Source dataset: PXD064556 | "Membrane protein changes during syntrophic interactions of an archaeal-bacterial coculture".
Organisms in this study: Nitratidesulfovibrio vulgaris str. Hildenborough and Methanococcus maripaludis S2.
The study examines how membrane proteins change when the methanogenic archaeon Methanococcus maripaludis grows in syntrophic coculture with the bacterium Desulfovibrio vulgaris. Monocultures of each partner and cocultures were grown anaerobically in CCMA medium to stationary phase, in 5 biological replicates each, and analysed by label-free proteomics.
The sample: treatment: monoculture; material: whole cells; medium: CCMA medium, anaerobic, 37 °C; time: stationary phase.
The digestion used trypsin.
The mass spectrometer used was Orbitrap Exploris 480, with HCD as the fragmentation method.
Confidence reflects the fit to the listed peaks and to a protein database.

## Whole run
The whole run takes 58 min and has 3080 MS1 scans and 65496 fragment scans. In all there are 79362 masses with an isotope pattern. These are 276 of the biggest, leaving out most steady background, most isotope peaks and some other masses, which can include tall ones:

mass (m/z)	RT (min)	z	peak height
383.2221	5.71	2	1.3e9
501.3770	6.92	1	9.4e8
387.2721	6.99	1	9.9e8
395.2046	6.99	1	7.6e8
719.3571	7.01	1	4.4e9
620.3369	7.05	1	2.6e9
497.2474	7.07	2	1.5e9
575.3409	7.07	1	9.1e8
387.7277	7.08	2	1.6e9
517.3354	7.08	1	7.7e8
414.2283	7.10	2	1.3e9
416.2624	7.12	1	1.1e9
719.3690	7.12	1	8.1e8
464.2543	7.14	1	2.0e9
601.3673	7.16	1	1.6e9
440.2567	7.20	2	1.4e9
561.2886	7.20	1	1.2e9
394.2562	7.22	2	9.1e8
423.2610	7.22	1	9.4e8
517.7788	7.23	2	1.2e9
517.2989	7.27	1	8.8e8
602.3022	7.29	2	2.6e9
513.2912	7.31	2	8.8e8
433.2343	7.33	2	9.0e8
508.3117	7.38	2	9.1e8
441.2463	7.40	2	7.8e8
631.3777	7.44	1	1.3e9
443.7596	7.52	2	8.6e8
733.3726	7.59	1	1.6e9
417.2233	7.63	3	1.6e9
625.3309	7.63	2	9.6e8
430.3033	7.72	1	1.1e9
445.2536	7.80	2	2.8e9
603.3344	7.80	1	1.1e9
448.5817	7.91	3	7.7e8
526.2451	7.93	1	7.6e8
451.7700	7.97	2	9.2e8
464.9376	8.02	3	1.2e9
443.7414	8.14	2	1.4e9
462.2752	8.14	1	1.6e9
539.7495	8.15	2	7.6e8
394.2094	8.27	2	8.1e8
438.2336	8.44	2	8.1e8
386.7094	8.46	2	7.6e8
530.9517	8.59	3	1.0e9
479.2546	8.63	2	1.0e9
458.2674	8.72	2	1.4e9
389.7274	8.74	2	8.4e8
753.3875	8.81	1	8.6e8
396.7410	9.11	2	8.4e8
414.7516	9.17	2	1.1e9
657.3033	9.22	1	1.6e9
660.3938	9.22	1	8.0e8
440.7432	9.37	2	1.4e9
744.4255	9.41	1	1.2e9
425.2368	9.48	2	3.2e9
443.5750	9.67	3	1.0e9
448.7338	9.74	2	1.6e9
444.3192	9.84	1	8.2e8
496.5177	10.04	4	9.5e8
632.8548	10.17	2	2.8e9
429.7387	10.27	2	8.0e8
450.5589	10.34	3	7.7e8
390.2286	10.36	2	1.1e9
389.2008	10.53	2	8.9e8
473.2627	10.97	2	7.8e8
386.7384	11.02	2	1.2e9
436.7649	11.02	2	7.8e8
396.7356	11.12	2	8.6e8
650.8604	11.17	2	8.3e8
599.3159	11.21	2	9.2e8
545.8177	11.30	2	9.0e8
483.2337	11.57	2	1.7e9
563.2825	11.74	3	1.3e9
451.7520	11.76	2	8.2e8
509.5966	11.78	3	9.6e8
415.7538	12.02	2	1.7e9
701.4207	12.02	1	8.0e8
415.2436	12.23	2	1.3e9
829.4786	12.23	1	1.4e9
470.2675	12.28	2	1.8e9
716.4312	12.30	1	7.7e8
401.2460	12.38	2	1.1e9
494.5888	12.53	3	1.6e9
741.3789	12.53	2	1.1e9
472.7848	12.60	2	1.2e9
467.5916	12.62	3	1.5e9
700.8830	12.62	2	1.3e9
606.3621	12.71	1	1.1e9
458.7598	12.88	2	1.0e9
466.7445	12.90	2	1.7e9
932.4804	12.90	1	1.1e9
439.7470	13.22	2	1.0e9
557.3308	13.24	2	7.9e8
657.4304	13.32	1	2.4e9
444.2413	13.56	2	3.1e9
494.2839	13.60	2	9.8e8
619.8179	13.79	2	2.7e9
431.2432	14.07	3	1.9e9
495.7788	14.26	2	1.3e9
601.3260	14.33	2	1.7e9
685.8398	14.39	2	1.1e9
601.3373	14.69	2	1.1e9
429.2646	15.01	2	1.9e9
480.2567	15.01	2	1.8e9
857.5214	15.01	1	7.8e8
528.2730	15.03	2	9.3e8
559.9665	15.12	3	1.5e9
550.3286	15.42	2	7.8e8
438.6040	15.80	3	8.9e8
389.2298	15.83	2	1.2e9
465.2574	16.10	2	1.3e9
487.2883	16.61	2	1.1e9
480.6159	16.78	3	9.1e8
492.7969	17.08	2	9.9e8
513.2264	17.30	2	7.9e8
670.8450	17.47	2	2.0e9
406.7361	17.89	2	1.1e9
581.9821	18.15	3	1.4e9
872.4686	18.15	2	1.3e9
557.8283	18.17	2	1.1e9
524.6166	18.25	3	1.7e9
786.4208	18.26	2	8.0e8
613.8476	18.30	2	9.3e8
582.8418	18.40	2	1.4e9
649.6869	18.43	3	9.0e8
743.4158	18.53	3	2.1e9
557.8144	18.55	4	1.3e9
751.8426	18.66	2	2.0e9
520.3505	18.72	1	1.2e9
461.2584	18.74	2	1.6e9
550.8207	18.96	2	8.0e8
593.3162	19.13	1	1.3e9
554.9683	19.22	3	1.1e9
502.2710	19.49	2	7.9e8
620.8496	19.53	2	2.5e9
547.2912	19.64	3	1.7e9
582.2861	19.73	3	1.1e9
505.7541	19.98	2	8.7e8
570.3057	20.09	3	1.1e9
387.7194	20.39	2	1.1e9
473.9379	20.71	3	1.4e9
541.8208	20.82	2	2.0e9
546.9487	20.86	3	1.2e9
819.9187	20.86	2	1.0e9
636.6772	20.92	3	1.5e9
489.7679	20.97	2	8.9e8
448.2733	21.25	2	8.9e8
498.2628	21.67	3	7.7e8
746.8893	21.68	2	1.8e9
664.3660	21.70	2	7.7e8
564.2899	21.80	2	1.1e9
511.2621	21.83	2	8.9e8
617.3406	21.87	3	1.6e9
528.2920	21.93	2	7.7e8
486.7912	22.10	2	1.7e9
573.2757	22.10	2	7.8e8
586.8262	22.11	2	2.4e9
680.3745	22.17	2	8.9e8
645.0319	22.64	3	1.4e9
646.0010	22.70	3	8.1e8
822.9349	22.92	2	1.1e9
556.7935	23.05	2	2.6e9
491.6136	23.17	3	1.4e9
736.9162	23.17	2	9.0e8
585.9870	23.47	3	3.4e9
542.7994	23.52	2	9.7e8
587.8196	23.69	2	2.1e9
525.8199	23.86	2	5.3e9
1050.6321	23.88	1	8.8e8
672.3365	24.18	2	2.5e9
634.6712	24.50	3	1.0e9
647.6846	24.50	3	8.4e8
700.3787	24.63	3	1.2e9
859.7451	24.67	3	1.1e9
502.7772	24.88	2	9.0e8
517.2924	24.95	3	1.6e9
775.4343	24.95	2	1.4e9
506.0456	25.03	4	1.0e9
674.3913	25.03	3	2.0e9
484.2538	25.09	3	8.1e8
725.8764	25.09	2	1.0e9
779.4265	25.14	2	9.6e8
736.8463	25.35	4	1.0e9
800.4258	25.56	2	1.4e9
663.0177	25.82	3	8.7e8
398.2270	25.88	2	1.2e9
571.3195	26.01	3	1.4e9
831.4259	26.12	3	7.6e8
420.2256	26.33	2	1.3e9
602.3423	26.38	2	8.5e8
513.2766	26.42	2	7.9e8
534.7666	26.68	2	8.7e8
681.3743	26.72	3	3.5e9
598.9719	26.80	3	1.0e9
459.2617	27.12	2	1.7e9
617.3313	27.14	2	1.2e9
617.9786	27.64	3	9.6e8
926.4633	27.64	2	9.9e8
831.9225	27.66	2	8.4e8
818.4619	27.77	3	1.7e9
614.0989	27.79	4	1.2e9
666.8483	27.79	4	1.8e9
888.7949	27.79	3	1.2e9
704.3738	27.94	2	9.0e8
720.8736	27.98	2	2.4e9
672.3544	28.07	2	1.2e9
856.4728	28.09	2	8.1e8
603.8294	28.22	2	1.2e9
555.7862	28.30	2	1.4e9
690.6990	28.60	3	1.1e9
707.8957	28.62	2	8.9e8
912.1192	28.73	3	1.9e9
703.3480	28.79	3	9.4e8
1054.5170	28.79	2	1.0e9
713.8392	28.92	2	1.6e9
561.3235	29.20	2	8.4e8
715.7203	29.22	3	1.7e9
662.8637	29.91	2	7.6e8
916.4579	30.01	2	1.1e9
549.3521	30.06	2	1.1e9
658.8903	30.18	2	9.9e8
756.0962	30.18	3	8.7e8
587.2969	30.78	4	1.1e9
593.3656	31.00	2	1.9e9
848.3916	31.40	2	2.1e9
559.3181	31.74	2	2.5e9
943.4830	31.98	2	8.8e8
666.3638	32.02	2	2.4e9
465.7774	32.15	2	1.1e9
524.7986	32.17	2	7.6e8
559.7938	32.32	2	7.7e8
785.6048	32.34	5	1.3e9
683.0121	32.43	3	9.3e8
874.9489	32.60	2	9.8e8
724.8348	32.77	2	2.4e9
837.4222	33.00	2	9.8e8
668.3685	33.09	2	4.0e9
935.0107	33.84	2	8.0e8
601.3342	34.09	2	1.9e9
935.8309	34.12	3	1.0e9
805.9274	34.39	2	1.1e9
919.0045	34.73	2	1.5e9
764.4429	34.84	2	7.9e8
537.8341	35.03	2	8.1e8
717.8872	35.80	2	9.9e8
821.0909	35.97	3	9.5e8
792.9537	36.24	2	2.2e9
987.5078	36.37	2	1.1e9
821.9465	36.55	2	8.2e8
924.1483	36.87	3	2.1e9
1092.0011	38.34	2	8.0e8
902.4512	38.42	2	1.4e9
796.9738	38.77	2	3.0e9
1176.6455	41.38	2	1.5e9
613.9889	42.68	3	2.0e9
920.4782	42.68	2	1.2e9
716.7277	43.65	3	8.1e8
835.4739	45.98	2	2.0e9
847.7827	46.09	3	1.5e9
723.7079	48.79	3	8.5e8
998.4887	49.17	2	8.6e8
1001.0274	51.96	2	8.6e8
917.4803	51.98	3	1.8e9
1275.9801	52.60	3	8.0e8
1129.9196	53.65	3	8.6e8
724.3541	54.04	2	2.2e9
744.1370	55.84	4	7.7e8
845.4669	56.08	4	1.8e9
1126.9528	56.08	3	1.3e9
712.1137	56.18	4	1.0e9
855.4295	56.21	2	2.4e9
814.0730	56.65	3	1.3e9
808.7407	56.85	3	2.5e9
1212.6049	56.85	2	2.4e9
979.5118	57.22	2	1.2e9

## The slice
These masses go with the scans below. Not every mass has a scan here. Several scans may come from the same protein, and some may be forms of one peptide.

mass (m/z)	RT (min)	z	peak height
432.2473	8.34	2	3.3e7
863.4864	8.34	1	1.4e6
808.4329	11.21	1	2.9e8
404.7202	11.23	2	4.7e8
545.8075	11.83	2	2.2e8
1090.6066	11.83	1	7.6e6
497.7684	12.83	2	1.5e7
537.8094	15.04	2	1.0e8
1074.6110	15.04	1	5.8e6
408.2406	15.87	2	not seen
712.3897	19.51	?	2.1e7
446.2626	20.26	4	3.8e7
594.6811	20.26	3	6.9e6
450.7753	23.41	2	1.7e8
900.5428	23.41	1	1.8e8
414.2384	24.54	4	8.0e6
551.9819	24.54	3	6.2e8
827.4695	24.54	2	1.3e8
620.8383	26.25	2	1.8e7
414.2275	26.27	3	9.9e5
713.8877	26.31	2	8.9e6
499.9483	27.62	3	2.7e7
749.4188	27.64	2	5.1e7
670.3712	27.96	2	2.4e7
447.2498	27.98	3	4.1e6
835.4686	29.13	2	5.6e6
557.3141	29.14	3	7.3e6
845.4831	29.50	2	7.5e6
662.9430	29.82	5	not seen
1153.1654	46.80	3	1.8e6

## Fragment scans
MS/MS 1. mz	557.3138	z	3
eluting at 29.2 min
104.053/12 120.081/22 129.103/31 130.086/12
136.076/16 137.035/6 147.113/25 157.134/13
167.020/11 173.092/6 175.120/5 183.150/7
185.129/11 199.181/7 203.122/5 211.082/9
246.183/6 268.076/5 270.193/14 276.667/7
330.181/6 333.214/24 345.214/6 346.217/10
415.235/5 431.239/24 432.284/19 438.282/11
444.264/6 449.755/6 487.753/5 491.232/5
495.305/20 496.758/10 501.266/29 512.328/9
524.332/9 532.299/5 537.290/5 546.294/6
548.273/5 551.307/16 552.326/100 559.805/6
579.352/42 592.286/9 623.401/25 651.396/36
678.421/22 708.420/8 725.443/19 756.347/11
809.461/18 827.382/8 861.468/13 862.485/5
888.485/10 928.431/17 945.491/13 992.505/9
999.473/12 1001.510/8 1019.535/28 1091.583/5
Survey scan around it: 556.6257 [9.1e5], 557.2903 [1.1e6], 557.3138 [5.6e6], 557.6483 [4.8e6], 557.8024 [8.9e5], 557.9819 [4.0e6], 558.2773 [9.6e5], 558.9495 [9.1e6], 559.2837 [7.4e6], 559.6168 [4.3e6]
Best match: RLPAGGVGH[Oxidation]MVFVSVK
Match confidence: probable
Alternatives: RLPAGGVGHM[Oxidation]VFVSVK (unlikely)
Too few site-determining ions to place the modification firmly.
Assigned peaks, assuming the first: 552.326 = b6, 579.352 = y5, 651.396 = b7, 129.103 = y1-H2O, 501.266 = y9-H2O(2+), 1019.535 = y9, 147.113 = y1, 623.401 = a7, 333.214 = y3, 431.239 = b9(2+), 678.421 = y6, 120.081 = F immonium, 495.305 = b5, 432.284 = y4, 809.461 = y7, 551.307 = precursor-H2O(3+), 270.193 = b2, 945.491 = y8-NH3, 861.468 = b9, 104.053 = M immonium, 130.086 = y1-NH3, 438.282 = b4, 496.758 = b10(2+), 524.332 = a6, 211.082 = int. GH[Oxidation], 992.505 = b10, 708.420 = b8, 276.667 = b6(2+), 546.294 = b11(2+), 246.183 = y2, 559.805 = y10(2+), 1091.583 = b11, 175.120 = b3-H2O(2+), 537.290 = b11-H2O(2+), 487.753 = b10-H2O(2+)

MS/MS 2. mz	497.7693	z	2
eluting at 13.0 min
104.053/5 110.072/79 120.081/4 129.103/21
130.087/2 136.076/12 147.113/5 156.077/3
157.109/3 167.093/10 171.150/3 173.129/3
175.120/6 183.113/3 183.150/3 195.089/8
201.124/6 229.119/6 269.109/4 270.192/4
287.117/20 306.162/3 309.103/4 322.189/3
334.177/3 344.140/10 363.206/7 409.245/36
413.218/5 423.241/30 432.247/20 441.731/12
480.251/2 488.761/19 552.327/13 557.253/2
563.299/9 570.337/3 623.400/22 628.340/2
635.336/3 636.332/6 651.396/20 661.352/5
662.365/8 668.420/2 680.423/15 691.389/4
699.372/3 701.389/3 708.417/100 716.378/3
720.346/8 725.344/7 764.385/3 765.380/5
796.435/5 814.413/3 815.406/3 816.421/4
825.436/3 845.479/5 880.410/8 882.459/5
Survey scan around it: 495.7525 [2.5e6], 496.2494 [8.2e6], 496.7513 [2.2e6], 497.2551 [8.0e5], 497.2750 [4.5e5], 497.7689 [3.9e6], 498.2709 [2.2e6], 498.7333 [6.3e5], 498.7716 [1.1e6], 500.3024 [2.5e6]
Compared with scan 1, this peptide measures about 675.40 Da lighter. Shared peaks include scan 1's b2, b6, b7 and b8. Shifted by that mass: that scan's y9 to 344.140 (y3 here).
Best match: RLPAGGVGHM
Match confidence: confident
Alternatives: nothing close
Assigned peaks: 708.417 = b8, 110.072 = H immonium, 423.241 = b9(2+), 623.400 = a7, 651.396 = b7, 287.117 = y2, 488.761 = precursor-H2O(2+), 680.423 = a8, 552.327 = b6, 344.140 = y3, 167.093 = int. GH-CO, 195.089 = int. GH, 725.344 = y8, 104.053 = M immonium, 845.479 = b9, 270.192 = b2, 691.389 = b8-NH3, 269.109 = y2-H2O, 557.253 = y6

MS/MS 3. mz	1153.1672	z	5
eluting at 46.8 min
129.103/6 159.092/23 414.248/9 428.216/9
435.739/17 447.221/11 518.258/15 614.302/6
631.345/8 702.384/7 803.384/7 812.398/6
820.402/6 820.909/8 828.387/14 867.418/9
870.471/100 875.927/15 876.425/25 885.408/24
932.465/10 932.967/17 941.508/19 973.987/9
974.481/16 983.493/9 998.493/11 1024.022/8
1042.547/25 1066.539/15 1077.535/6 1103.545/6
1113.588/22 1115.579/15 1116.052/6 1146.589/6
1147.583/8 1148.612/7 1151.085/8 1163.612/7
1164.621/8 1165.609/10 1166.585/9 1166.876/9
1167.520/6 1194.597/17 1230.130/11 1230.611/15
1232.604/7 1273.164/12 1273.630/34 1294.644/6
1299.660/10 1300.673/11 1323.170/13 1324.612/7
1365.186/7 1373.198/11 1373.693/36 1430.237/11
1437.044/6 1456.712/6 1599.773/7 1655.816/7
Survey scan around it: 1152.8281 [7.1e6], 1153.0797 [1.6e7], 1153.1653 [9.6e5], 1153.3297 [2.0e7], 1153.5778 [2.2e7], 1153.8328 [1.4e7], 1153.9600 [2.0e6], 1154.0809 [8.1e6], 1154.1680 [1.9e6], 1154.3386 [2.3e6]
Best match: unassigned

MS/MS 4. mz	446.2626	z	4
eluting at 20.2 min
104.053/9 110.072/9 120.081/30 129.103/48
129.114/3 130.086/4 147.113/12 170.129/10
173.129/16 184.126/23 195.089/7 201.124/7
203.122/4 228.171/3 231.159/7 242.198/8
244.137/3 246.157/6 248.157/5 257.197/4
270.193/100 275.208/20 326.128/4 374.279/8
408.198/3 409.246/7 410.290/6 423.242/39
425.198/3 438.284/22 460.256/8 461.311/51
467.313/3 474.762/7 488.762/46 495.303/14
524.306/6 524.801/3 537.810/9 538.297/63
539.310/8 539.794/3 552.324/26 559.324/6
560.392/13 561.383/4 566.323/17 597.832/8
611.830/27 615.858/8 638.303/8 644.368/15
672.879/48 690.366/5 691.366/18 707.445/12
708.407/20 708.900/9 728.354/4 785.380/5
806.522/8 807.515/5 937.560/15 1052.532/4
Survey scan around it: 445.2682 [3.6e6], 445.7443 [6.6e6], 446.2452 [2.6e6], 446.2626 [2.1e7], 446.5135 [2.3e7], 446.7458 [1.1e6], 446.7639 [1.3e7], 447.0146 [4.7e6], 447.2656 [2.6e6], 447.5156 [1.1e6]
Compared with scan 2, this peptide measures about 787.50 Da heavier. Shared peaks include that scan's b2, b6 and b9(2+).
Best match: RLPAGGVGHMVFVSVKK
Match confidence: confident
Alternatives: nothing close
Assigned peaks: 270.193 = b2, 538.297 = b11(2+), 461.311 = y4, 672.879 = y13(2+), 129.103 = y1-H2O, 488.762 = b10(2+), 423.242 = b9(2+), 120.081 = F immonium, 611.830 = b12(2+), 552.324 = b6, 184.126 = b3(2+), 438.284 = b4, 275.208 = y2, 566.323 = y10(2+), 937.560 = y8, 644.368 = y12(2+), 495.303 = b5, 707.445 = y6, 147.113 = y1, 537.810 = y9(2+), 110.072 = H immonium, 104.053 = M immonium, 374.279 = y3, 242.198 = a2, 806.522 = y7, 615.858 = y11(2+), 195.089 = int. GH, 231.159 = y4(2+), 410.290 = a4, 248.157 = b5(2+), 257.197 = y2-H2O, 326.128 = int. GHM, 130.086 = y1-NH3, 129.114 = a1, 228.171 = int. VK, 425.198 = int. VGHM, 467.313 = a5

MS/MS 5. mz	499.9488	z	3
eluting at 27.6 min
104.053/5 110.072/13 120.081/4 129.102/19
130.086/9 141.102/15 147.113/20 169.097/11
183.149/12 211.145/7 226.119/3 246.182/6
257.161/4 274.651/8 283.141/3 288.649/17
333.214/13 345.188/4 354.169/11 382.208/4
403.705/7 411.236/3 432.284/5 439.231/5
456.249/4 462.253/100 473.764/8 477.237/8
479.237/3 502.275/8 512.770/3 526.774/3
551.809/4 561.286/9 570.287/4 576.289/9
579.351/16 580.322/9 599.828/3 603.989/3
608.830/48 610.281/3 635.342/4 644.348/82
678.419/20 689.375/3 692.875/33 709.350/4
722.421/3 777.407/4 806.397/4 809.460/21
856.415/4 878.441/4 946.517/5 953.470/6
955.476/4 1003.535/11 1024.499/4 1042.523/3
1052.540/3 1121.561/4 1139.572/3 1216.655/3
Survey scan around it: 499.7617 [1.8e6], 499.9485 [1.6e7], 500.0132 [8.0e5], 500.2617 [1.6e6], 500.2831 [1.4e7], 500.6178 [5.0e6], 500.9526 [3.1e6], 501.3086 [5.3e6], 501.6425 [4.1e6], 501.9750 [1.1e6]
Against scan 4, this peptide measures about 284.20 Da lighter. Shared peaks include scan 4's y1. Moved by the same mass, divided by the ion's charge: scan 4's y11(2+) to 473.764 (y8(2+) here), y12(2+) to 502.275 (y9(2+) here).
Best match: LPAGGVGHMVFVSVK
Match confidence: confident
Alternatives: nothing close
Assigned peaks: 462.253 = y14(3+), 644.348 = y13(2+), 608.830 = y12(2+), 692.875 = y14(2+), 809.460 = y7, 147.113 = y1, 678.419 = y6, 129.102 = y1-H2O, 579.351 = y5, 141.102 = int. PA-CO, 333.214 = y3, 110.072 = H immonium, 183.149 = a2, 1003.535 = y9, 169.097 = int. PA, 130.086 = y1-NH3, 580.322 = y11(2+), 502.275 = y9(2+), 473.764 = y8(2+), 211.145 = b2, 246.182 = y2, 432.284 = y4, 439.231 = int. PAGGVG, 946.517 = y8, 104.053 = M immonium, 120.081 = F immonium, 345.188 = b8(2+), 551.809 = y10(2+), 635.342 = y13-H2O(2+), 382.208 = int. PAGGV, 689.375 = b8, 283.141 = int. PAGG, 226.119 = int. PAG, 1216.655 = y12, 599.828 = y12-H2O(2+)

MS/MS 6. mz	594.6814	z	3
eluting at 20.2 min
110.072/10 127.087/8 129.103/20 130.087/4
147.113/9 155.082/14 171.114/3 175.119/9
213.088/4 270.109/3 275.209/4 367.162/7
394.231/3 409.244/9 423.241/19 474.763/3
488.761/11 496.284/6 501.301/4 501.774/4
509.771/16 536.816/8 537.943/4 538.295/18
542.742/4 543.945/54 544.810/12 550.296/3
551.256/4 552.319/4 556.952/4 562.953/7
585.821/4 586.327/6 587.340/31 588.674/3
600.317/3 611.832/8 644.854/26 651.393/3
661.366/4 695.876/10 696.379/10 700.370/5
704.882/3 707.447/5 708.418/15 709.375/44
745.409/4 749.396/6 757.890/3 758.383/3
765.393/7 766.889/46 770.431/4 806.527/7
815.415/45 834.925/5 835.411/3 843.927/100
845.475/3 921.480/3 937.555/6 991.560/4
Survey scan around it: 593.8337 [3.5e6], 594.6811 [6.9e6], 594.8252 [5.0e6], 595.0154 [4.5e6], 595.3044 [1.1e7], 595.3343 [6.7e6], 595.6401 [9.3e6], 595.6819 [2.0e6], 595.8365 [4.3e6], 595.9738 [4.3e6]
The same neutral mass as scan 4, at another charge and at about the same time. The peaks in common include that scan's b9(2+), b10(2+), b11(2+), b12(2+), y1, y2, y6 and y8.
Best match: RLPAGGVGHMVFVSVKK
Match confidence: confident
Alternatives: nothing close
Assigned peaks: 129.103 = y1-H2O, 423.241 = b9(2+), 538.295 = b11(2+), 708.418 = b8, 488.761 = b10(2+), 110.072 = H immonium, 696.379 = b14-H2O(2+) isotope, 695.876 = b14-H2O(2+), 147.113 = y1, 175.119 = b3-H2O(2+), 127.087 = b2-NH3(2+), 611.832 = b12(2+), 937.555 = y8, 707.447 = y6, 130.087 = y1-NH3, 661.366 = b13(2+), 275.209 = y2, 745.409 = b15-H2O(2+), 845.475 = b9, 704.882 = b14(2+), 588.674 = precursor-H2O(3+), 651.393 = b7

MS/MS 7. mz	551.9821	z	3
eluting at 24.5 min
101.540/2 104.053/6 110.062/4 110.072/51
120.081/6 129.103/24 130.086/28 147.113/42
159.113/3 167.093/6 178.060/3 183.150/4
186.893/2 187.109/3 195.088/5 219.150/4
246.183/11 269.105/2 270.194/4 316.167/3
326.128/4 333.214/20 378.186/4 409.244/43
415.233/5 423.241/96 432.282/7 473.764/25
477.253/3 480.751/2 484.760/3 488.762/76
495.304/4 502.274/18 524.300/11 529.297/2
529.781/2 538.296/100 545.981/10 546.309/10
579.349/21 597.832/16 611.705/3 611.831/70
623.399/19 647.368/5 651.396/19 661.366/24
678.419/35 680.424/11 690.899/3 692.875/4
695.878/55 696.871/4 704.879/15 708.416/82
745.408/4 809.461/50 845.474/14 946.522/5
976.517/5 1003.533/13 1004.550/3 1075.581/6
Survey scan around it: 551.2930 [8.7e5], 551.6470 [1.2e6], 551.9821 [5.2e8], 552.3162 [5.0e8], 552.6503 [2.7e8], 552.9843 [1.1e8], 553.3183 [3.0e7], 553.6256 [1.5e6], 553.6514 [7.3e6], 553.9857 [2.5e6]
Against scan 1, this peptide measures about 16.00 Da lighter. Shared peaks include scan 1's b8, y1, y2, y3, y4, y5, y6 and y7. Shifted by that mass, divided by the ion's charge: that scan's b9 to 845.474, b9(2+) to 423.241, b10 to 976.517, b10(2+) to 488.762, b11 to 1075.581.
Best match: RLPAGGVGHMVFVSVK
Match confidence: confident
Alternatives: nothing close
Assigned peaks: 538.296 = b11(2+), 423.241 = b9(2+), 708.416 = b8, 488.762 = b10(2+), 611.831 = b12(2+), 695.878 = b14-H2O(2+), 110.072 = H immonium, 809.461 = y7, 147.113 = y1, 678.419 = y6, 130.086 = y1-NH3, 473.764 = y8(2+), 129.103 = y1-H2O, 661.366 = b13(2+), 579.349 = y5, 333.214 = y3, 623.399 = a7, 651.396 = b7, 502.274 = y9(2+), 704.879 = b14(2+), 845.474 = b9, 1003.533 = y9, 246.183 = y2, 680.424 = a8, 545.981 = precursor-H2O(3+), 546.309 = precursor-NH3(3+), 432.282 = y4, 104.053 = M immonium, 120.081 = F immonium, 167.093 = int. GH-CO, 1075.581 = b11, 195.088 = int. GH, 976.517 = b10, 946.522 = y8, 745.408 = b15-H2O(2+), 378.186 = int. MVF, 495.304 = b5, 326.128 = int. GHM, 692.875 = y14(2+), 270.194 = b2, 477.253 = int. MVFV, 187.109 = int. VS, 159.113 = int. VS-CO, 269.105 = int. HM, 529.781 = b11-NH3(2+)

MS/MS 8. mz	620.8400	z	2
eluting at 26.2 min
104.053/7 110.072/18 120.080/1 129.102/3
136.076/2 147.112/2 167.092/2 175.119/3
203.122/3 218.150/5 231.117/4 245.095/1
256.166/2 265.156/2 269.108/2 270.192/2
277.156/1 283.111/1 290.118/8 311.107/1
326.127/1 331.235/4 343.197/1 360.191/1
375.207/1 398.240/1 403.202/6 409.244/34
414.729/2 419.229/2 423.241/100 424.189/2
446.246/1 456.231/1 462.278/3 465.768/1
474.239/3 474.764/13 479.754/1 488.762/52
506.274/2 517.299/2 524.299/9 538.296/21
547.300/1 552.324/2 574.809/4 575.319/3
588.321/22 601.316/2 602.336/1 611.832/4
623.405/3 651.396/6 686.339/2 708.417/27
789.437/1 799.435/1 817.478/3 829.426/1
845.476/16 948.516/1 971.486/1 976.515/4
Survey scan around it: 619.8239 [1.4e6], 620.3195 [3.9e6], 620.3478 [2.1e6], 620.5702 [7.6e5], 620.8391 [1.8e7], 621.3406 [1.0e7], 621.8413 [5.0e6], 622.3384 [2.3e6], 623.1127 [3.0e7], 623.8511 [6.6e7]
Relative to scan 2, the neutral mass is about 246.14 Da heavier. The peaks in common include that scan's b2, b6, b7, b8, b9 and b9(2+). Moved by the same mass: scan 2's y8 to 971.486 (y10 here).
Best match: RLPAGGVGHMVF
Match confidence: confident
Alternatives: nothing close
Assigned peaks: 423.241 = b9(2+), 488.762 = b10(2+), 708.417 = b8, 538.296 = b11(2+), 110.072 = H immonium, 845.476 = b9, 104.053 = M immonium, 651.396 = b7, 231.117 = int. MV, 976.515 = b10, 611.832 = precursor-H2O(2+), 203.122 = int. MV-CO, 817.478 = a9, 265.156 = y2, 552.324 = b6, 270.192 = b2, 269.108 = int. HM, 414.729 = b9-NH3(2+), 971.486 = y10, 479.754 = b10-H2O(2+), 326.127 = int. GHM, 948.516 = a10, 120.080 = F immonium

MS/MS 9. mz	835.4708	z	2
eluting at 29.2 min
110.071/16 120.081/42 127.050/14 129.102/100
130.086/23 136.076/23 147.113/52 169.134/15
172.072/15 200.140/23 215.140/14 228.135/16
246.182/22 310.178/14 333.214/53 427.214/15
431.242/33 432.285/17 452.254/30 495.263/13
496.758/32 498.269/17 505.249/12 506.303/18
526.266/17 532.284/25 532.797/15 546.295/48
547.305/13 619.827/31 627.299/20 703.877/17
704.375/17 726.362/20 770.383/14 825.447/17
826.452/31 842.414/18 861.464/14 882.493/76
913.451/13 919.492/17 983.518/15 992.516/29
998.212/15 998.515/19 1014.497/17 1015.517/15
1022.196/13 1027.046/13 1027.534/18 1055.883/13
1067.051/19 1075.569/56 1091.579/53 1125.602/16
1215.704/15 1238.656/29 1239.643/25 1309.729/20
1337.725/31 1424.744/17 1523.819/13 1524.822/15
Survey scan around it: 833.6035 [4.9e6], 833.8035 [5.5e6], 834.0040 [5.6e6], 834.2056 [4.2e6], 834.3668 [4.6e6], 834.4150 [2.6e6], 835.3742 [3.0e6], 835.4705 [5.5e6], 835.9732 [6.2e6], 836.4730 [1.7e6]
The same neutral mass as scan 1, in a different charge state and at about the same time. A modification may sit on another residue here, which would move the fragments between the two sites. Shared peaks include that scan's b10, b10(2+), b11, b11(2+), y1, y2, y3 and y4.
Best match: RLPAGGVGHM[Oxidation]VFVSVK
Match confidence: probable
Alternatives: nothing close
Assigned peaks: 129.102 = y1-H2O, 333.214 = y3, 1091.579 = b11, 147.113 = y1, 546.295 = b11(2+), 120.081 = F immonium, 496.758 = b10(2+), 1337.725 = b13, 619.827 = b12(2+), 826.452 = precursor-H2O(2+), 1238.656 = b12, 992.516 = b10, 130.086 = y1-NH3, 246.182 = y2, 1309.729 = a13, 1424.744 = b14, 825.447 = y7, 432.285 = y4, 704.375 = b14-NH3(2+), 703.877 = b14-H2O(2+), 110.071 = H immonium, 1524.822 = b15 isotope, 1523.819 = b15

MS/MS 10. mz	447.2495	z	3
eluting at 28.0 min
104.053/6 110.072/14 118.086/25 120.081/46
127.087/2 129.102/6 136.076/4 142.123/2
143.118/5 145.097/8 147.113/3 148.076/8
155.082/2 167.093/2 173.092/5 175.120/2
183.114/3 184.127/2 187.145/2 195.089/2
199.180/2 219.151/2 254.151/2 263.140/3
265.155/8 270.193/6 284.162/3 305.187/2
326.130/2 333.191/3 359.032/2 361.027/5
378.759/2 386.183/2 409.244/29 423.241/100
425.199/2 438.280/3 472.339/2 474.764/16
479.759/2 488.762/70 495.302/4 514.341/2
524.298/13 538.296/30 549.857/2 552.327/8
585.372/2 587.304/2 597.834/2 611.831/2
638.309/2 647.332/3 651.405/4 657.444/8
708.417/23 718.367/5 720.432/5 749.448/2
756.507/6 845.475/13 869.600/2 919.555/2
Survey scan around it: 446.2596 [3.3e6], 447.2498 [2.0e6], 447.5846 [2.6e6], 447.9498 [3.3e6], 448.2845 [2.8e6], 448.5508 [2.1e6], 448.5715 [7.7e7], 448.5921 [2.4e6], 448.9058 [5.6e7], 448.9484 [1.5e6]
Compared with scan 8, the neutral mass is about 99.06 Da heavier. Shared peaks include scan 8's b2, b6, b8, b9, b9(2+), b10(2+) and b11(2+).
Best match: RLPAGGVGHMVFV
Match confidence: confident
Alternatives: nothing close
Assigned peaks: 423.241 = b9(2+), 488.762 = b10(2+), 120.081 = F immonium, 538.296 = b11(2+), 118.086 = y1, 708.417 = b8, 110.072 = H immonium, 845.475 = b9, 265.155 = y2, 552.327 = b6, 104.053 = M immonium, 270.193 = b2, 495.302 = b5, 438.280 = b4, 184.127 = b3(2+), 326.130 = int. GHM, 127.087 = b2-NH3(2+), 167.093 = int. GH-CO, 611.831 = b12(2+), 175.120 = b3-H2O(2+), 425.199 = int. VGHM, 479.759 = b10-H2O(2+), 195.089 = int. GH

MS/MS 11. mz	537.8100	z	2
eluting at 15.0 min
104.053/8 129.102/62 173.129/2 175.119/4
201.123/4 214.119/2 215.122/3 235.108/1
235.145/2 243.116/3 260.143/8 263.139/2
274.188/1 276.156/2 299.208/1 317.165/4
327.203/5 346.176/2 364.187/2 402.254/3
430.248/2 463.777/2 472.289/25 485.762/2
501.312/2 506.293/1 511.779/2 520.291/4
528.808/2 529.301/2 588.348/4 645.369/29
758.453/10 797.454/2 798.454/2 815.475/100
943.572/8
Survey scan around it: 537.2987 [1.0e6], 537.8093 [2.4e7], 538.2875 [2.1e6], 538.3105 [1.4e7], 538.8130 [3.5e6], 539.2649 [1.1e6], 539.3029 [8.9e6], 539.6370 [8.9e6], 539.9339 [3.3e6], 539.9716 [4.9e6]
Best match: MKGLGSNIVR
Match confidence: confident
Alternatives: nothing close
Assigned peaks: 815.475 = y8, 645.369 = y6, 472.289 = y9(2+), 758.453 = y7, 260.143 = b2, 943.572 = y9, 104.053 = M immonium, 327.203 = int. NIV, 175.119 = y1, 317.165 = b3, 588.348 = y5, 402.254 = a4, 243.116 = b2-NH3, 528.808 = precursor-H2O(2+), 798.454 = y8-NH3, 463.777 = y9-NH3(2+), 529.301 = precursor-NH3(2+), 430.248 = b4, 501.312 = y4, 274.188 = y2, 299.208 = int. KGL

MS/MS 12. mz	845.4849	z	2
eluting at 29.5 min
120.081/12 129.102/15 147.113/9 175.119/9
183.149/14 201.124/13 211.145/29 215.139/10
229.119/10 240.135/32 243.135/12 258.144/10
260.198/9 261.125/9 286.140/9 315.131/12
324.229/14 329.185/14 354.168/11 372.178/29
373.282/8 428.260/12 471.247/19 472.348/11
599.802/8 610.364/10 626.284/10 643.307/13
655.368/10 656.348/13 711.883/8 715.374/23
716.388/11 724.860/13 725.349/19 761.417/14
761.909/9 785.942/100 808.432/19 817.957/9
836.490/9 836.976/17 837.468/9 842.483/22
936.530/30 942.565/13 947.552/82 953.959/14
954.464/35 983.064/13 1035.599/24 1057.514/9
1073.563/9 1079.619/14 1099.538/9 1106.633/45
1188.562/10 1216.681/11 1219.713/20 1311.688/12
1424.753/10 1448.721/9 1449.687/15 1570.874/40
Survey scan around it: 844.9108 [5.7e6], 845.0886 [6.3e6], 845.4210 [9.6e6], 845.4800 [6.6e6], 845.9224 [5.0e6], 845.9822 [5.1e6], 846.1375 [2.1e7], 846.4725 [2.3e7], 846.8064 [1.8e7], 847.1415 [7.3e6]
Best match: ELEVIAVKNYVGTVR
Match confidence: confident
Alternatives: nothing close
Assigned peaks: 1106.633 = y10, 936.530 = y8, 372.178 = b3, 1035.599 = y9, 1219.713 = y11, 471.247 = b4, 808.432 = y7, 836.976 = precursor-NH3(2+), 243.135 = b2, 354.168 = b3-H2O, 610.364 = y11(2+), 655.368 = b6, 215.139 = a2, 175.119 = y1
Probable co-eluting peptide: GTVAENAPIIPVSAHHGANLDVLLK (3+, m/z 846.14): 147.113 = y1, 258.144 = b3, 260.198 = y2, 329.185 = b4, 373.282 = y3, 472.348 = y4, 643.307 = b7, 942.565 = y9, 1079.619 = y10, 1216.681 = y11, 1570.874 = y15

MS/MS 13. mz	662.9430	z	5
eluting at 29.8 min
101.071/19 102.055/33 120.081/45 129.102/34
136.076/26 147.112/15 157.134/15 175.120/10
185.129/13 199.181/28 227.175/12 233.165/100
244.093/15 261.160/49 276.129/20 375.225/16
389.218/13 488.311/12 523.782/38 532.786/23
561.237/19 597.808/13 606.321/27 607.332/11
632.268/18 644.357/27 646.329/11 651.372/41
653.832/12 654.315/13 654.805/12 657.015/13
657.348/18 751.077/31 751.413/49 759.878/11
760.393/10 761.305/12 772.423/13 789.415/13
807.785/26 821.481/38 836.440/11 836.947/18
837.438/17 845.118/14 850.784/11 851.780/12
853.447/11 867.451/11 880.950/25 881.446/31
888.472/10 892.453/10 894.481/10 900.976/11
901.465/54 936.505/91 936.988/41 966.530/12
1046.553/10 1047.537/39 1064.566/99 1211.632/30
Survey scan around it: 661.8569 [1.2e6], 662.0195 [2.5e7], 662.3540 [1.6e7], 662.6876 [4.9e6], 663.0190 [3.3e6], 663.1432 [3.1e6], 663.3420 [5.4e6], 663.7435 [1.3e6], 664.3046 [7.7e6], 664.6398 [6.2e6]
Best match: no peptide assigned

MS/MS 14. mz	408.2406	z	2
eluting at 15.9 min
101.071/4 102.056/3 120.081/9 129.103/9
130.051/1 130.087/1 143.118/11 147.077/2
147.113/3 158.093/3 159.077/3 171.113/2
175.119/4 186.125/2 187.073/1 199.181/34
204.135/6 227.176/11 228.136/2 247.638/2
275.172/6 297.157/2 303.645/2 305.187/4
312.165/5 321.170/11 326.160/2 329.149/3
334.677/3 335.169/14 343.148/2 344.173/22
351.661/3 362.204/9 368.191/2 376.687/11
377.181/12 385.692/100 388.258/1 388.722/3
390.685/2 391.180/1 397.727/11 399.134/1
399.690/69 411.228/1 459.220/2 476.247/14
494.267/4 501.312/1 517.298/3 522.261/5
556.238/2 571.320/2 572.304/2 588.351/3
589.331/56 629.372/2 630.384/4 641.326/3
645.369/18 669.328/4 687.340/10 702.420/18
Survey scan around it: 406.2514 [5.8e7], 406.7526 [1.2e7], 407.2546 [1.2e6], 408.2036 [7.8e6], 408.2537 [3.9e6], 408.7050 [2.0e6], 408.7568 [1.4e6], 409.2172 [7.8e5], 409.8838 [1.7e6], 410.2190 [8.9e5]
Compared with scan 11, the neutral mass is about 259.14 Da lighter. Shared peaks include that scan's y1, y4, y5 and y6. Shifted by that mass: that scan's b4 to 171.113 (b2 here).
Best match: GLGSNIVR
Match confidence: probable
Alternatives: nothing close
Assigned peaks: 645.369 = y6, 143.118 = a2, 175.119 = y1, 588.351 = y5, 158.093 = y1-NH3, 171.113 = b2, 571.320 = y5-NH3, 228.136 = b3, 297.157 = b4-H2O, 501.312 = y4

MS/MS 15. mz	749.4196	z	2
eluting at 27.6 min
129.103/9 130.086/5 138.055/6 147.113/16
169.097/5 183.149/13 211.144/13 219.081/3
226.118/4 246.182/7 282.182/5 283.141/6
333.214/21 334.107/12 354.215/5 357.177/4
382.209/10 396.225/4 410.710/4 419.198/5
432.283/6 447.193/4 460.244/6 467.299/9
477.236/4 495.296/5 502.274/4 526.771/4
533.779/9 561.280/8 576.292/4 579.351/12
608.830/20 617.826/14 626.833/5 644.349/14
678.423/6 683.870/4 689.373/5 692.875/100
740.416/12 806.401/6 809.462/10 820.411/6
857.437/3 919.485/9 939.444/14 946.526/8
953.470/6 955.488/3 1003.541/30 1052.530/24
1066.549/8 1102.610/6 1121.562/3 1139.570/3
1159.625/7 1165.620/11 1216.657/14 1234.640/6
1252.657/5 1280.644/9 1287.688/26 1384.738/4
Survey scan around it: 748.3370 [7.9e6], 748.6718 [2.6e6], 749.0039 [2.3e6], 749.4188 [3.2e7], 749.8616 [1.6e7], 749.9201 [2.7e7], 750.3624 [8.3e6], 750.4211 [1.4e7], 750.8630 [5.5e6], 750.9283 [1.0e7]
Same neutral mass as scan 5, in a different charge state and at about the same time. The peaks in common include that scan's y7, y8, y9, y9(2+), y12, y12(2+), y13(2+) and y14(2+).
Best match: LPAGGVGHMVFVSVK
Match confidence: confident
Alternatives: nothing close
Assigned peaks: 692.875 = y14(2+), 1003.541 = y9, 1287.688 = y13, 333.214 = y3, 608.830 = y12(2+), 147.113 = y1, 644.349 = y13(2+), 1216.657 = y12, 617.826 = b13-H2O(2+), 183.149 = a2, 211.144 = b2, 740.416 = precursor-H2O(2+), 579.351 = y5, 1165.620 = b12, 809.462 = y7, 382.209 = int. PAGGV, 129.103 = y1-H2O, 467.299 = a6, 533.779 = b11(2+), 919.485 = b10, 946.526 = y8, 1066.549 = b11, 1159.625 = y11, 246.182 = y2, 432.283 = y4, 820.411 = b9, 1102.610 = y10, 678.423 = y6, 460.244 = b10(2+), 1234.640 = b13-H2O, 283.141 = int. PAGG, 130.086 = y1-NH3, 169.097 = int. PA, 1252.657 = b13, 282.182 = b3, 495.296 = b6, 689.373 = b8, 626.833 = b13(2+), 226.118 = int. PAG, 410.710 = b9(2+), 396.225 = b5, 683.870 = y14-H2O(2+), 1384.738 = y14, 502.274 = y9(2+)
Probable co-eluting peptide: AM[Oxidation]DILSEEGLNYK (2+, m/z 749.86): 219.081 = b2, 334.107 = b3, 447.193 = b4, 939.444 = y8, 1052.530 = y9, 1280.644 = y11

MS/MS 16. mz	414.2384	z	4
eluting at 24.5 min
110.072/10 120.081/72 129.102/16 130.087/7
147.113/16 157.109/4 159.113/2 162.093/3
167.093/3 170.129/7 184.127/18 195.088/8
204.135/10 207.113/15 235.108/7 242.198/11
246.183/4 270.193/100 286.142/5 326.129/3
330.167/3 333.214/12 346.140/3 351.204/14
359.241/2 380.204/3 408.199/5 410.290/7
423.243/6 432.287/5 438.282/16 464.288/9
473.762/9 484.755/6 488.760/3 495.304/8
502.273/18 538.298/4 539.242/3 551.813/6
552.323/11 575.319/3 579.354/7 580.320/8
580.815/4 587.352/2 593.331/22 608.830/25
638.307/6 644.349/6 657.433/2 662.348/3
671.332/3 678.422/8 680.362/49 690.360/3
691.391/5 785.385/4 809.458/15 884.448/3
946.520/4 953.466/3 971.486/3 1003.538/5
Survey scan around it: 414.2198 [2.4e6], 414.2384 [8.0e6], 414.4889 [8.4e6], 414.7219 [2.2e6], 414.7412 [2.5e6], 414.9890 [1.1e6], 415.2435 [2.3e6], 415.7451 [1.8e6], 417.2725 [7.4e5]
Same neutral mass as scan 7, at another charge and at about the same time. Recurring here: scan 7's y4, y5, y6, y7, y8, y8(2+), y9 and y9(2+).
Best match: RLPAGGVGHMVFVSVK
Match confidence: confident
Alternatives: nothing close
Assigned peaks: 270.193 = b2, 120.081 = F immonium, 608.830 = y12(2+), 502.273 = y9(2+), 184.127 = b3(2+), 438.282 = b4, 147.113 = y1, 129.102 = y1-H2O, 809.458 = y7, 333.214 = y3, 242.198 = a2, 552.323 = b6, 110.072 = H immonium, 473.762 = y8(2+), 678.422 = y6, 580.320 = y11(2+), 195.088 = int. GH, 495.304 = b5, 130.087 = y1-NH3, 579.354 = y5, 410.290 = a4, 423.243 = b9(2+), 644.349 = y13(2+), 551.813 = y10(2+), 432.287 = y4, 691.391 = b8-NH3, 1003.538 = y9, 246.183 = y2, 538.298 = b11(2+), 946.520 = y8, 488.760 = b10(2+), 167.093 = int. GH-CO, 326.129 = int. GHM
Probable co-eluting peptide: FSEIFGK (2+, m/z 414.22): 204.135 = y2, 235.108 = b2, 351.204 = y3, 464.288 = y4, 593.331 = y5, 680.362 = y6

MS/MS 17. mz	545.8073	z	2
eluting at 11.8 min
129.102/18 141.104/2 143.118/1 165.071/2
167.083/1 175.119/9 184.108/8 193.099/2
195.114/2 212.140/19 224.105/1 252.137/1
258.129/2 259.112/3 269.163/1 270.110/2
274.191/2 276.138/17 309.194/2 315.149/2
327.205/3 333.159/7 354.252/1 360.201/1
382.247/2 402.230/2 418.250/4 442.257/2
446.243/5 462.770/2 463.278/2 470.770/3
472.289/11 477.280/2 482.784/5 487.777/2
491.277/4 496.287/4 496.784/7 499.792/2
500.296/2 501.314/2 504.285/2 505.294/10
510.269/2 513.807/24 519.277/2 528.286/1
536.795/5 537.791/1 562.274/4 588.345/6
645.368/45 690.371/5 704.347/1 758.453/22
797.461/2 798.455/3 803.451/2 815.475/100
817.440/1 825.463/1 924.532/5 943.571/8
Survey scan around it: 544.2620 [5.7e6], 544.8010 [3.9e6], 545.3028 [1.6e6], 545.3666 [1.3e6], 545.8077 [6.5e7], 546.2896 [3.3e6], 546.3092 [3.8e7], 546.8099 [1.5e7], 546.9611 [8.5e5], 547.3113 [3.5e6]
Against scan 11, the neutral mass is about 15.99 Da heavier. The peaks in common include that scan's y2, y4, y5, y6, y7, y8, y9 and y9(2+). Shifted by that mass: that scan's b2 to 276.138, b3 to 333.159, b4 to 446.243.
Best match: M[Oxidation]KGLGSNIVR
Match confidence: confident
Alternatives: nothing close
Assigned peaks: 815.475 = y8, 645.368 = y6, 513.807 = precursor-CH4SO(2+), 758.453 = y7, 212.140 = b2-CH4SO, 276.138 = b2, 472.289 = y9(2+), 175.119 = y1, 943.571 = y9, 333.159 = b3, 588.345 = y5, 446.243 = b4, 418.250 = a4, 259.112 = b2-NH3, 798.455 = y8-NH3, 327.205 = int. NIV, 258.129 = b2-H2O, 274.191 = y2, 501.314 = y4, 382.247 = b4-CH4SO, 797.461 = y8-H2O, 315.149 = b3-H2O, 704.347 = b7, 269.163 = b3-CH4SO, 252.137 = b5(2+)

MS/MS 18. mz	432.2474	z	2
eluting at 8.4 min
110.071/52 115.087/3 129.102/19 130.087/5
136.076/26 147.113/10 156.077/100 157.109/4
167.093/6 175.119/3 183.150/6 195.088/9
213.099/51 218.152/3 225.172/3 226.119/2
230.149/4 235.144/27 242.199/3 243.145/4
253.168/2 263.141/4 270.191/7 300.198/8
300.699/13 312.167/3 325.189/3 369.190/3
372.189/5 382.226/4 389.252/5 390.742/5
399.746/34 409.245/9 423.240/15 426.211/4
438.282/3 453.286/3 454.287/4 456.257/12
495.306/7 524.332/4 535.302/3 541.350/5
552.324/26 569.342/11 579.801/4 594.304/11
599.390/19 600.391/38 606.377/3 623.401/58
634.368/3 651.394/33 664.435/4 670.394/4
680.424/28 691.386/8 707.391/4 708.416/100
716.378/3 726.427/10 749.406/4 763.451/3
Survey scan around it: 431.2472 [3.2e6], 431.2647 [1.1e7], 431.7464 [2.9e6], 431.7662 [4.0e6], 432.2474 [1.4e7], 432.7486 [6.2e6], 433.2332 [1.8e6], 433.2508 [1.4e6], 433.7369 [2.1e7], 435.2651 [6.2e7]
Against scan 2, this peptide measures about 131.04 Da lighter. Shared peaks include that scan's b2, b6, b7 and b8. Moved by the same mass: that scan's y2 to 156.077 (y1 here), y3 to 213.099 (y2 here), y6 to 426.211 (y5 here), y8 to 594.304 (y7 here).
Best match: RLPAGGVGH
Match confidence: confident
Alternatives: nothing close
Assigned peaks: 156.077 = y1, 708.416 = b8, 623.401 = a7, 110.071 = H immonium, 213.099 = y2, 651.394 = b7, 680.424 = a8, 552.324 = b6, 423.240 = precursor-H2O(2+), 594.304 = y7, 195.088 = y2-H2O, 691.386 = b8-NH3, 270.191 = b2, 495.306 = b5, 426.211 = y5, 524.332 = a6, 707.391 = y8, 438.282 = b4, 634.368 = b7-NH3, 312.167 = y3, 369.190 = y4, 242.199 = a2, 535.302 = b6-NH3, 226.119 = int. PAG, 253.168 = b2-NH3

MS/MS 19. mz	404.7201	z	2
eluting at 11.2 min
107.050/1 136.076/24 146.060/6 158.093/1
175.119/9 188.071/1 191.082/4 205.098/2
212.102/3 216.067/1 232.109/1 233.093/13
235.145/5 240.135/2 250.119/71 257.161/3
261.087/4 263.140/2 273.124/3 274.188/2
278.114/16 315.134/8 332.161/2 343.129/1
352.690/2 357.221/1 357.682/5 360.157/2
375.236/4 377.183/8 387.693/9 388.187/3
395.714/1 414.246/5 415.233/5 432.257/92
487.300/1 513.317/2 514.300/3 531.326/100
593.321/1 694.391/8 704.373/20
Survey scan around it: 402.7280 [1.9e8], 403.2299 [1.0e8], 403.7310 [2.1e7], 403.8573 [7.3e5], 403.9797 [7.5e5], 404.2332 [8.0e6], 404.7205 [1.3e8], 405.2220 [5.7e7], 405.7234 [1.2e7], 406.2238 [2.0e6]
Best match: NYVGTVR
Match confidence: confident
Alternatives: nothing close
Assigned peaks: 531.326 = y5, 432.257 = y4, 250.119 = a2, 136.076 = Y immonium, 278.114 = b2, 175.119 = y1, 694.391 = y6, 377.183 = b3, 414.246 = y4-H2O, 235.145 = int. YV-CO, 415.233 = y4-NH3, 375.236 = y3, 261.087 = b2-NH3, 257.161 = y2-NH3, 514.300 = y5-NH3, 274.188 = y2, 513.317 = y5-H2O, 360.157 = b3-NH3, 263.140 = int. YV, 395.714 = precursor-H2O(2+), 158.093 = y1-NH3

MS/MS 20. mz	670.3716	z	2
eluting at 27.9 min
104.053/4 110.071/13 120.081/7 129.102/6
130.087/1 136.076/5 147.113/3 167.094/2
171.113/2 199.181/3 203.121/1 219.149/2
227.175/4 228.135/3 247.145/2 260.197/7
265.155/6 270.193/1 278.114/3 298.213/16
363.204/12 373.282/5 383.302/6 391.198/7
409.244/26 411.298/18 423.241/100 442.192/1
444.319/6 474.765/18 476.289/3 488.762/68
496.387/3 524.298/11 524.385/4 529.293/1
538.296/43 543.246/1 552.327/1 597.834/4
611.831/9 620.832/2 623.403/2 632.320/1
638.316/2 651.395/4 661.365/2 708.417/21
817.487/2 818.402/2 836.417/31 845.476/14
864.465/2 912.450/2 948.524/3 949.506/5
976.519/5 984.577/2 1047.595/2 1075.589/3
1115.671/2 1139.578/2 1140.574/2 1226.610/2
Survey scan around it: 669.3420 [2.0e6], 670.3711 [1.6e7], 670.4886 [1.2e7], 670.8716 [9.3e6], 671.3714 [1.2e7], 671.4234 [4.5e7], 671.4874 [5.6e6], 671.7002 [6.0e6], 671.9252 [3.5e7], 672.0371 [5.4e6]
Same neutral mass as scan 10, at another charge and at about the same time. Shared peaks include that scan's b6, b8, b9, b9(2+), b10(2+), b11(2+), b12(2+) and y2.
Best match: RLPAGGVGHMVFV
Match confidence: confident
Alternatives: nothing close
Assigned peaks: 423.241 = b9(2+), 488.762 = b10(2+), 538.296 = b11(2+), 708.417 = b8, 845.476 = b9, 110.071 = H immonium, 611.831 = b12(2+), 120.081 = F immonium, 265.155 = y2, 976.519 = b10, 651.395 = b7, 104.053 = M immonium, 1075.589 = b11, 948.524 = a10, 1047.595 = a11, 623.403 = a7, 661.365 = precursor-H2O(2+), 247.145 = y2-H2O, 817.487 = a9, 529.293 = b11-H2O(2+), 270.193 = b2, 552.327 = b6, 632.320 = y5

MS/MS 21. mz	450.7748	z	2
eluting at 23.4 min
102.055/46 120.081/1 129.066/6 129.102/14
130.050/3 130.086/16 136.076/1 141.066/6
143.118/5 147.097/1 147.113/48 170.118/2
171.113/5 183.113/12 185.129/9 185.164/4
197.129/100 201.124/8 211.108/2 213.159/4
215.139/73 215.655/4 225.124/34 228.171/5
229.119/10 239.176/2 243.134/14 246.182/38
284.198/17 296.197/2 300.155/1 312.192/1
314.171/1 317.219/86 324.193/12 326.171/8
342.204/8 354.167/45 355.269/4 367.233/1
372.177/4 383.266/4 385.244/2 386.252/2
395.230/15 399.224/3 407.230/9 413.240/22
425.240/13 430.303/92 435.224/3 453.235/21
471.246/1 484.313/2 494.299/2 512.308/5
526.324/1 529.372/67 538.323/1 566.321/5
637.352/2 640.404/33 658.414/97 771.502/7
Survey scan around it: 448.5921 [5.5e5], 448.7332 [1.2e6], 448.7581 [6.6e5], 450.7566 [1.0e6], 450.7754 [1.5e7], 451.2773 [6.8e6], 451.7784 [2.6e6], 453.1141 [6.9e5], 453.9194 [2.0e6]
Compared with scan 12, this peptide measures about 789.42 Da lighter. Shared peaks include scan 12's b2, b3 and b4. Shifted by that mass, divided by the ion's charge: scan 12's y8 to 147.113 (y1 here), y9 to 246.182 (y2 here), y10 to 317.219 (y3 here), y11 to 430.303 (y4 here), y11(2+) to 215.655 (y4(2+) here).
Best match: ELEVIAVK
Match confidence: confident
Alternatives: nothing close
Assigned peaks: 658.414 = y6, 430.303 = y4, 317.219 = y3, 215.139 = a2, 529.372 = y5, 147.113 = y1, 102.055 = a1, 354.167 = b3-H2O, 246.182 = y2, 225.124 = b2-H2O, 640.404 = y6-H2O, 413.240 = int. EVIA, 453.235 = b4-H2O, 284.198 = int. VIA, 130.086 = y1-NH3, 129.102 = y1-H2O, 243.134 = b2, 324.193 = int. LEV-H2O, 229.119 = int. EV, 185.129 = int. IA, 342.204 = int. LEV, 201.124 = int. EV-CO, 771.502 = y7, 566.321 = b5-H2O, 143.118 = int. AV-CO, 228.171 = y2-H2O, 171.113 = int. AV, 213.159 = int. VI, 372.177 = b3, 185.164 = int. VI-CO, 383.266 = int. VIAV, 215.655 = y4(2+), 211.108 = int. EV-H2O, 386.252 = y7(2+), 637.352 = b6-H2O, 471.246 = b4

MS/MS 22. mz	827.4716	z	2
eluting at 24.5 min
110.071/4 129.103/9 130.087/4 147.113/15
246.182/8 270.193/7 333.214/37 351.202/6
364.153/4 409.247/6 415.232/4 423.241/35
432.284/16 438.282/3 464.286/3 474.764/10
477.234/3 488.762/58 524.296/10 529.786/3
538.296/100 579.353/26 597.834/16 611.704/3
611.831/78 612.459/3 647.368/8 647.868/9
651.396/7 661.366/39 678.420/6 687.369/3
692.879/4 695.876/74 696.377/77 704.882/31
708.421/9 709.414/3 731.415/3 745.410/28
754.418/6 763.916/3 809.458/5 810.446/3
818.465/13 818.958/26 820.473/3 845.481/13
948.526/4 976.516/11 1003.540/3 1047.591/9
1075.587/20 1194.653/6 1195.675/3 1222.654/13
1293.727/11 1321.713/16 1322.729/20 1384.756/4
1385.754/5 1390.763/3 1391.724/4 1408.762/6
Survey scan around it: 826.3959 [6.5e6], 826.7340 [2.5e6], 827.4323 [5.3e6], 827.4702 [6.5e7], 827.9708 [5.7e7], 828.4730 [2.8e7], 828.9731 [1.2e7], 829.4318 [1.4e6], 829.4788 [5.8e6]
Same neutral mass as scan 16, at another charge and at about the same time. Recurring here: that scan's y1, y2, y3, y4, y5, y6, y7 and y9.
Best match: RLPAGGVGHMVFVSVK
Match confidence: confident
Alternatives: nothing close
Assigned peaks: 538.296 = b11(2+), 611.831 = b12(2+), 696.377 = b14-H2O(2+) isotope, 695.876 = b14-H2O(2+), 488.762 = b10(2+), 661.366 = b13(2+), 333.214 = y3, 423.241 = b9(2+), 704.882 = b14(2+), 745.410 = b15-H2O(2+), 818.958 = precursor-NH3(2+), 579.353 = y5, 1075.587 = b11, 432.284 = y4, 1321.713 = b13, 147.113 = y1, 818.465 = precursor-H2O(2+), 1222.654 = b12, 845.481 = b9, 976.516 = b10, 1293.727 = a13, 1047.591 = a11, 129.103 = y1-H2O, 708.421 = b8, 246.182 = y2, 651.396 = b7, 270.193 = b2, 1194.653 = a12, 1408.762 = b14, 754.418 = b15(2+), 678.420 = y6, 809.458 = y7, 1385.754 = y14 isotope, 130.087 = y1-NH3, 692.879 = y14(2+), 110.071 = H immonium, 1391.724 = b14-NH3, 948.526 = a10, 1384.756 = y14, 1003.540 = y9, 438.282 = b4, 529.786 = b11-NH3(2+)

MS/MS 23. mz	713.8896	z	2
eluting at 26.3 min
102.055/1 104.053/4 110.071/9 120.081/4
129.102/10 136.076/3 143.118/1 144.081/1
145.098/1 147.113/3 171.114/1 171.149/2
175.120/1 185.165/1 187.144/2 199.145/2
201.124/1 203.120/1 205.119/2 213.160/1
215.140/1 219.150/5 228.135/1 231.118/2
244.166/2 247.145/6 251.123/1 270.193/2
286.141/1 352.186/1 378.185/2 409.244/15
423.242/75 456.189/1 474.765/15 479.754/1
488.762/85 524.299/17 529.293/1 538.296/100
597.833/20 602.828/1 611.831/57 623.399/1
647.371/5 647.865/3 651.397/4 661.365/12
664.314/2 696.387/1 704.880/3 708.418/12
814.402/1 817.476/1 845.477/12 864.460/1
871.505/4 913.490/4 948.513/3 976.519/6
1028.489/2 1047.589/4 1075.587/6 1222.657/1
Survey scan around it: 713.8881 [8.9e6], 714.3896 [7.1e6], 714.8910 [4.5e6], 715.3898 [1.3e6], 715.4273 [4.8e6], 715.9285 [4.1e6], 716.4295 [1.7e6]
Relative to scan 20, this peptide measures about 87.04 Da heavier. The peaks in common include scan 20's b8, b9, b9(2+), b10, b10(2+), b11, b11(2+) and b12(2+). Shifted by that mass: scan 20's y2 to 352.186 (y3 here).
Best match: RLPAGGVGHMVFVS
Match confidence: confident
Alternatives: nothing close
Assigned peaks: 538.296 = b11(2+), 488.762 = b10(2+), 423.242 = b9(2+), 611.831 = b12(2+), 661.365 = b13(2+), 845.477 = b9, 708.418 = b8, 110.071 = H immonium, 1075.587 = b11, 247.145 = int. VF, 976.519 = b10, 219.150 = int. VF-CO, 120.081 = F immonium, 104.053 = M immonium, 1047.589 = a11, 651.397 = b7, 704.880 = precursor-H2O(2+), 378.185 = int. MVF, 205.119 = y2, 231.118 = int. MV, 270.193 = b2, 529.293 = b11-H2O(2+), 817.476 = a9, 1222.657 = b12, 203.120 = int. MV-CO, 479.754 = b10-H2O(2+), 623.399 = a7, 602.828 = b12-H2O(2+), 352.186 = y3

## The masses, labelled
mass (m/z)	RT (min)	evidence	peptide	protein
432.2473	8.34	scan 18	RLPAGGVGH	rpl14
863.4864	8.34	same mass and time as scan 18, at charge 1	RLPAGGVGH	rpl14
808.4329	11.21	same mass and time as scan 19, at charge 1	NYVGTVR	rpl14
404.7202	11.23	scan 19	NYVGTVR	rpl14
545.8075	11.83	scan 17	M[Oxidation]KGLGSNIVR	rpl14
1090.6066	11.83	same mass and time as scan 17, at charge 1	M[Oxidation]KGLGSNIVR	rpl14
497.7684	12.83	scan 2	RLPAGGVGHM	rpl14
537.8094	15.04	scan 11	MKGLGSNIVR	rpl14
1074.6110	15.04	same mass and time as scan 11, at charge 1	MKGLGSNIVR	rpl14
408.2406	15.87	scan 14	GLGSNIVR	rpl14
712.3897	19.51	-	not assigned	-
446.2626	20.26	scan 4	RLPAGGVGHMVFVSVKK	rpl14
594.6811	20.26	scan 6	RLPAGGVGHMVFVSVKK	rpl14
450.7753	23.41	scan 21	ELEVIAVK	rpl14
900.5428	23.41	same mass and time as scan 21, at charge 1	ELEVIAVK	rpl14
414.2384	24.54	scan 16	RLPAGGVGHMVFVSVK	rpl14
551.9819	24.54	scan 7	RLPAGGVGHMVFVSVK	rpl14
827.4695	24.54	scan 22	RLPAGGVGHMVFVSVK	rpl14
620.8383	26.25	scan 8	RLPAGGVGHMVF	rpl14
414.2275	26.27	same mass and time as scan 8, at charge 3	RLPAGGVGHMVF	rpl14
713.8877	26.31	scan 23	RLPAGGVGHMVFVS	rpl14
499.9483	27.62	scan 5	LPAGGVGHMVFVSVK	rpl14
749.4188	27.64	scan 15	LPAGGVGHMVFVSVK	rpl14
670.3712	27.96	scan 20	RLPAGGVGHMVFV	rpl14
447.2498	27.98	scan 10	RLPAGGVGHMVFV	rpl14
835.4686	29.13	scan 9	RLPAGGVGHM[Oxidation]VFVSVK	rpl14
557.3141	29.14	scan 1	RLPAGGVGH[Oxidation]MVFVSVK (site uncertain)	rpl14
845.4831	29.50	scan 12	ELEVIAVKNYVGTVR	rpl14
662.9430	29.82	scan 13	not assigned	-
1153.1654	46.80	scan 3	not assigned	-

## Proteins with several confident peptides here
- Scans 1, 2, 4, 5, 6, 7, 8, 9, 10, 11, 12, 14, 15, 16, 17, 18, 19, 20, 21, 22 and 23: 13 peptides of Large ribosomal subunit protein uL14 (rpl14, Q6LXE3). These scans cover residues 1-10 and 28-59 of its 132 residues.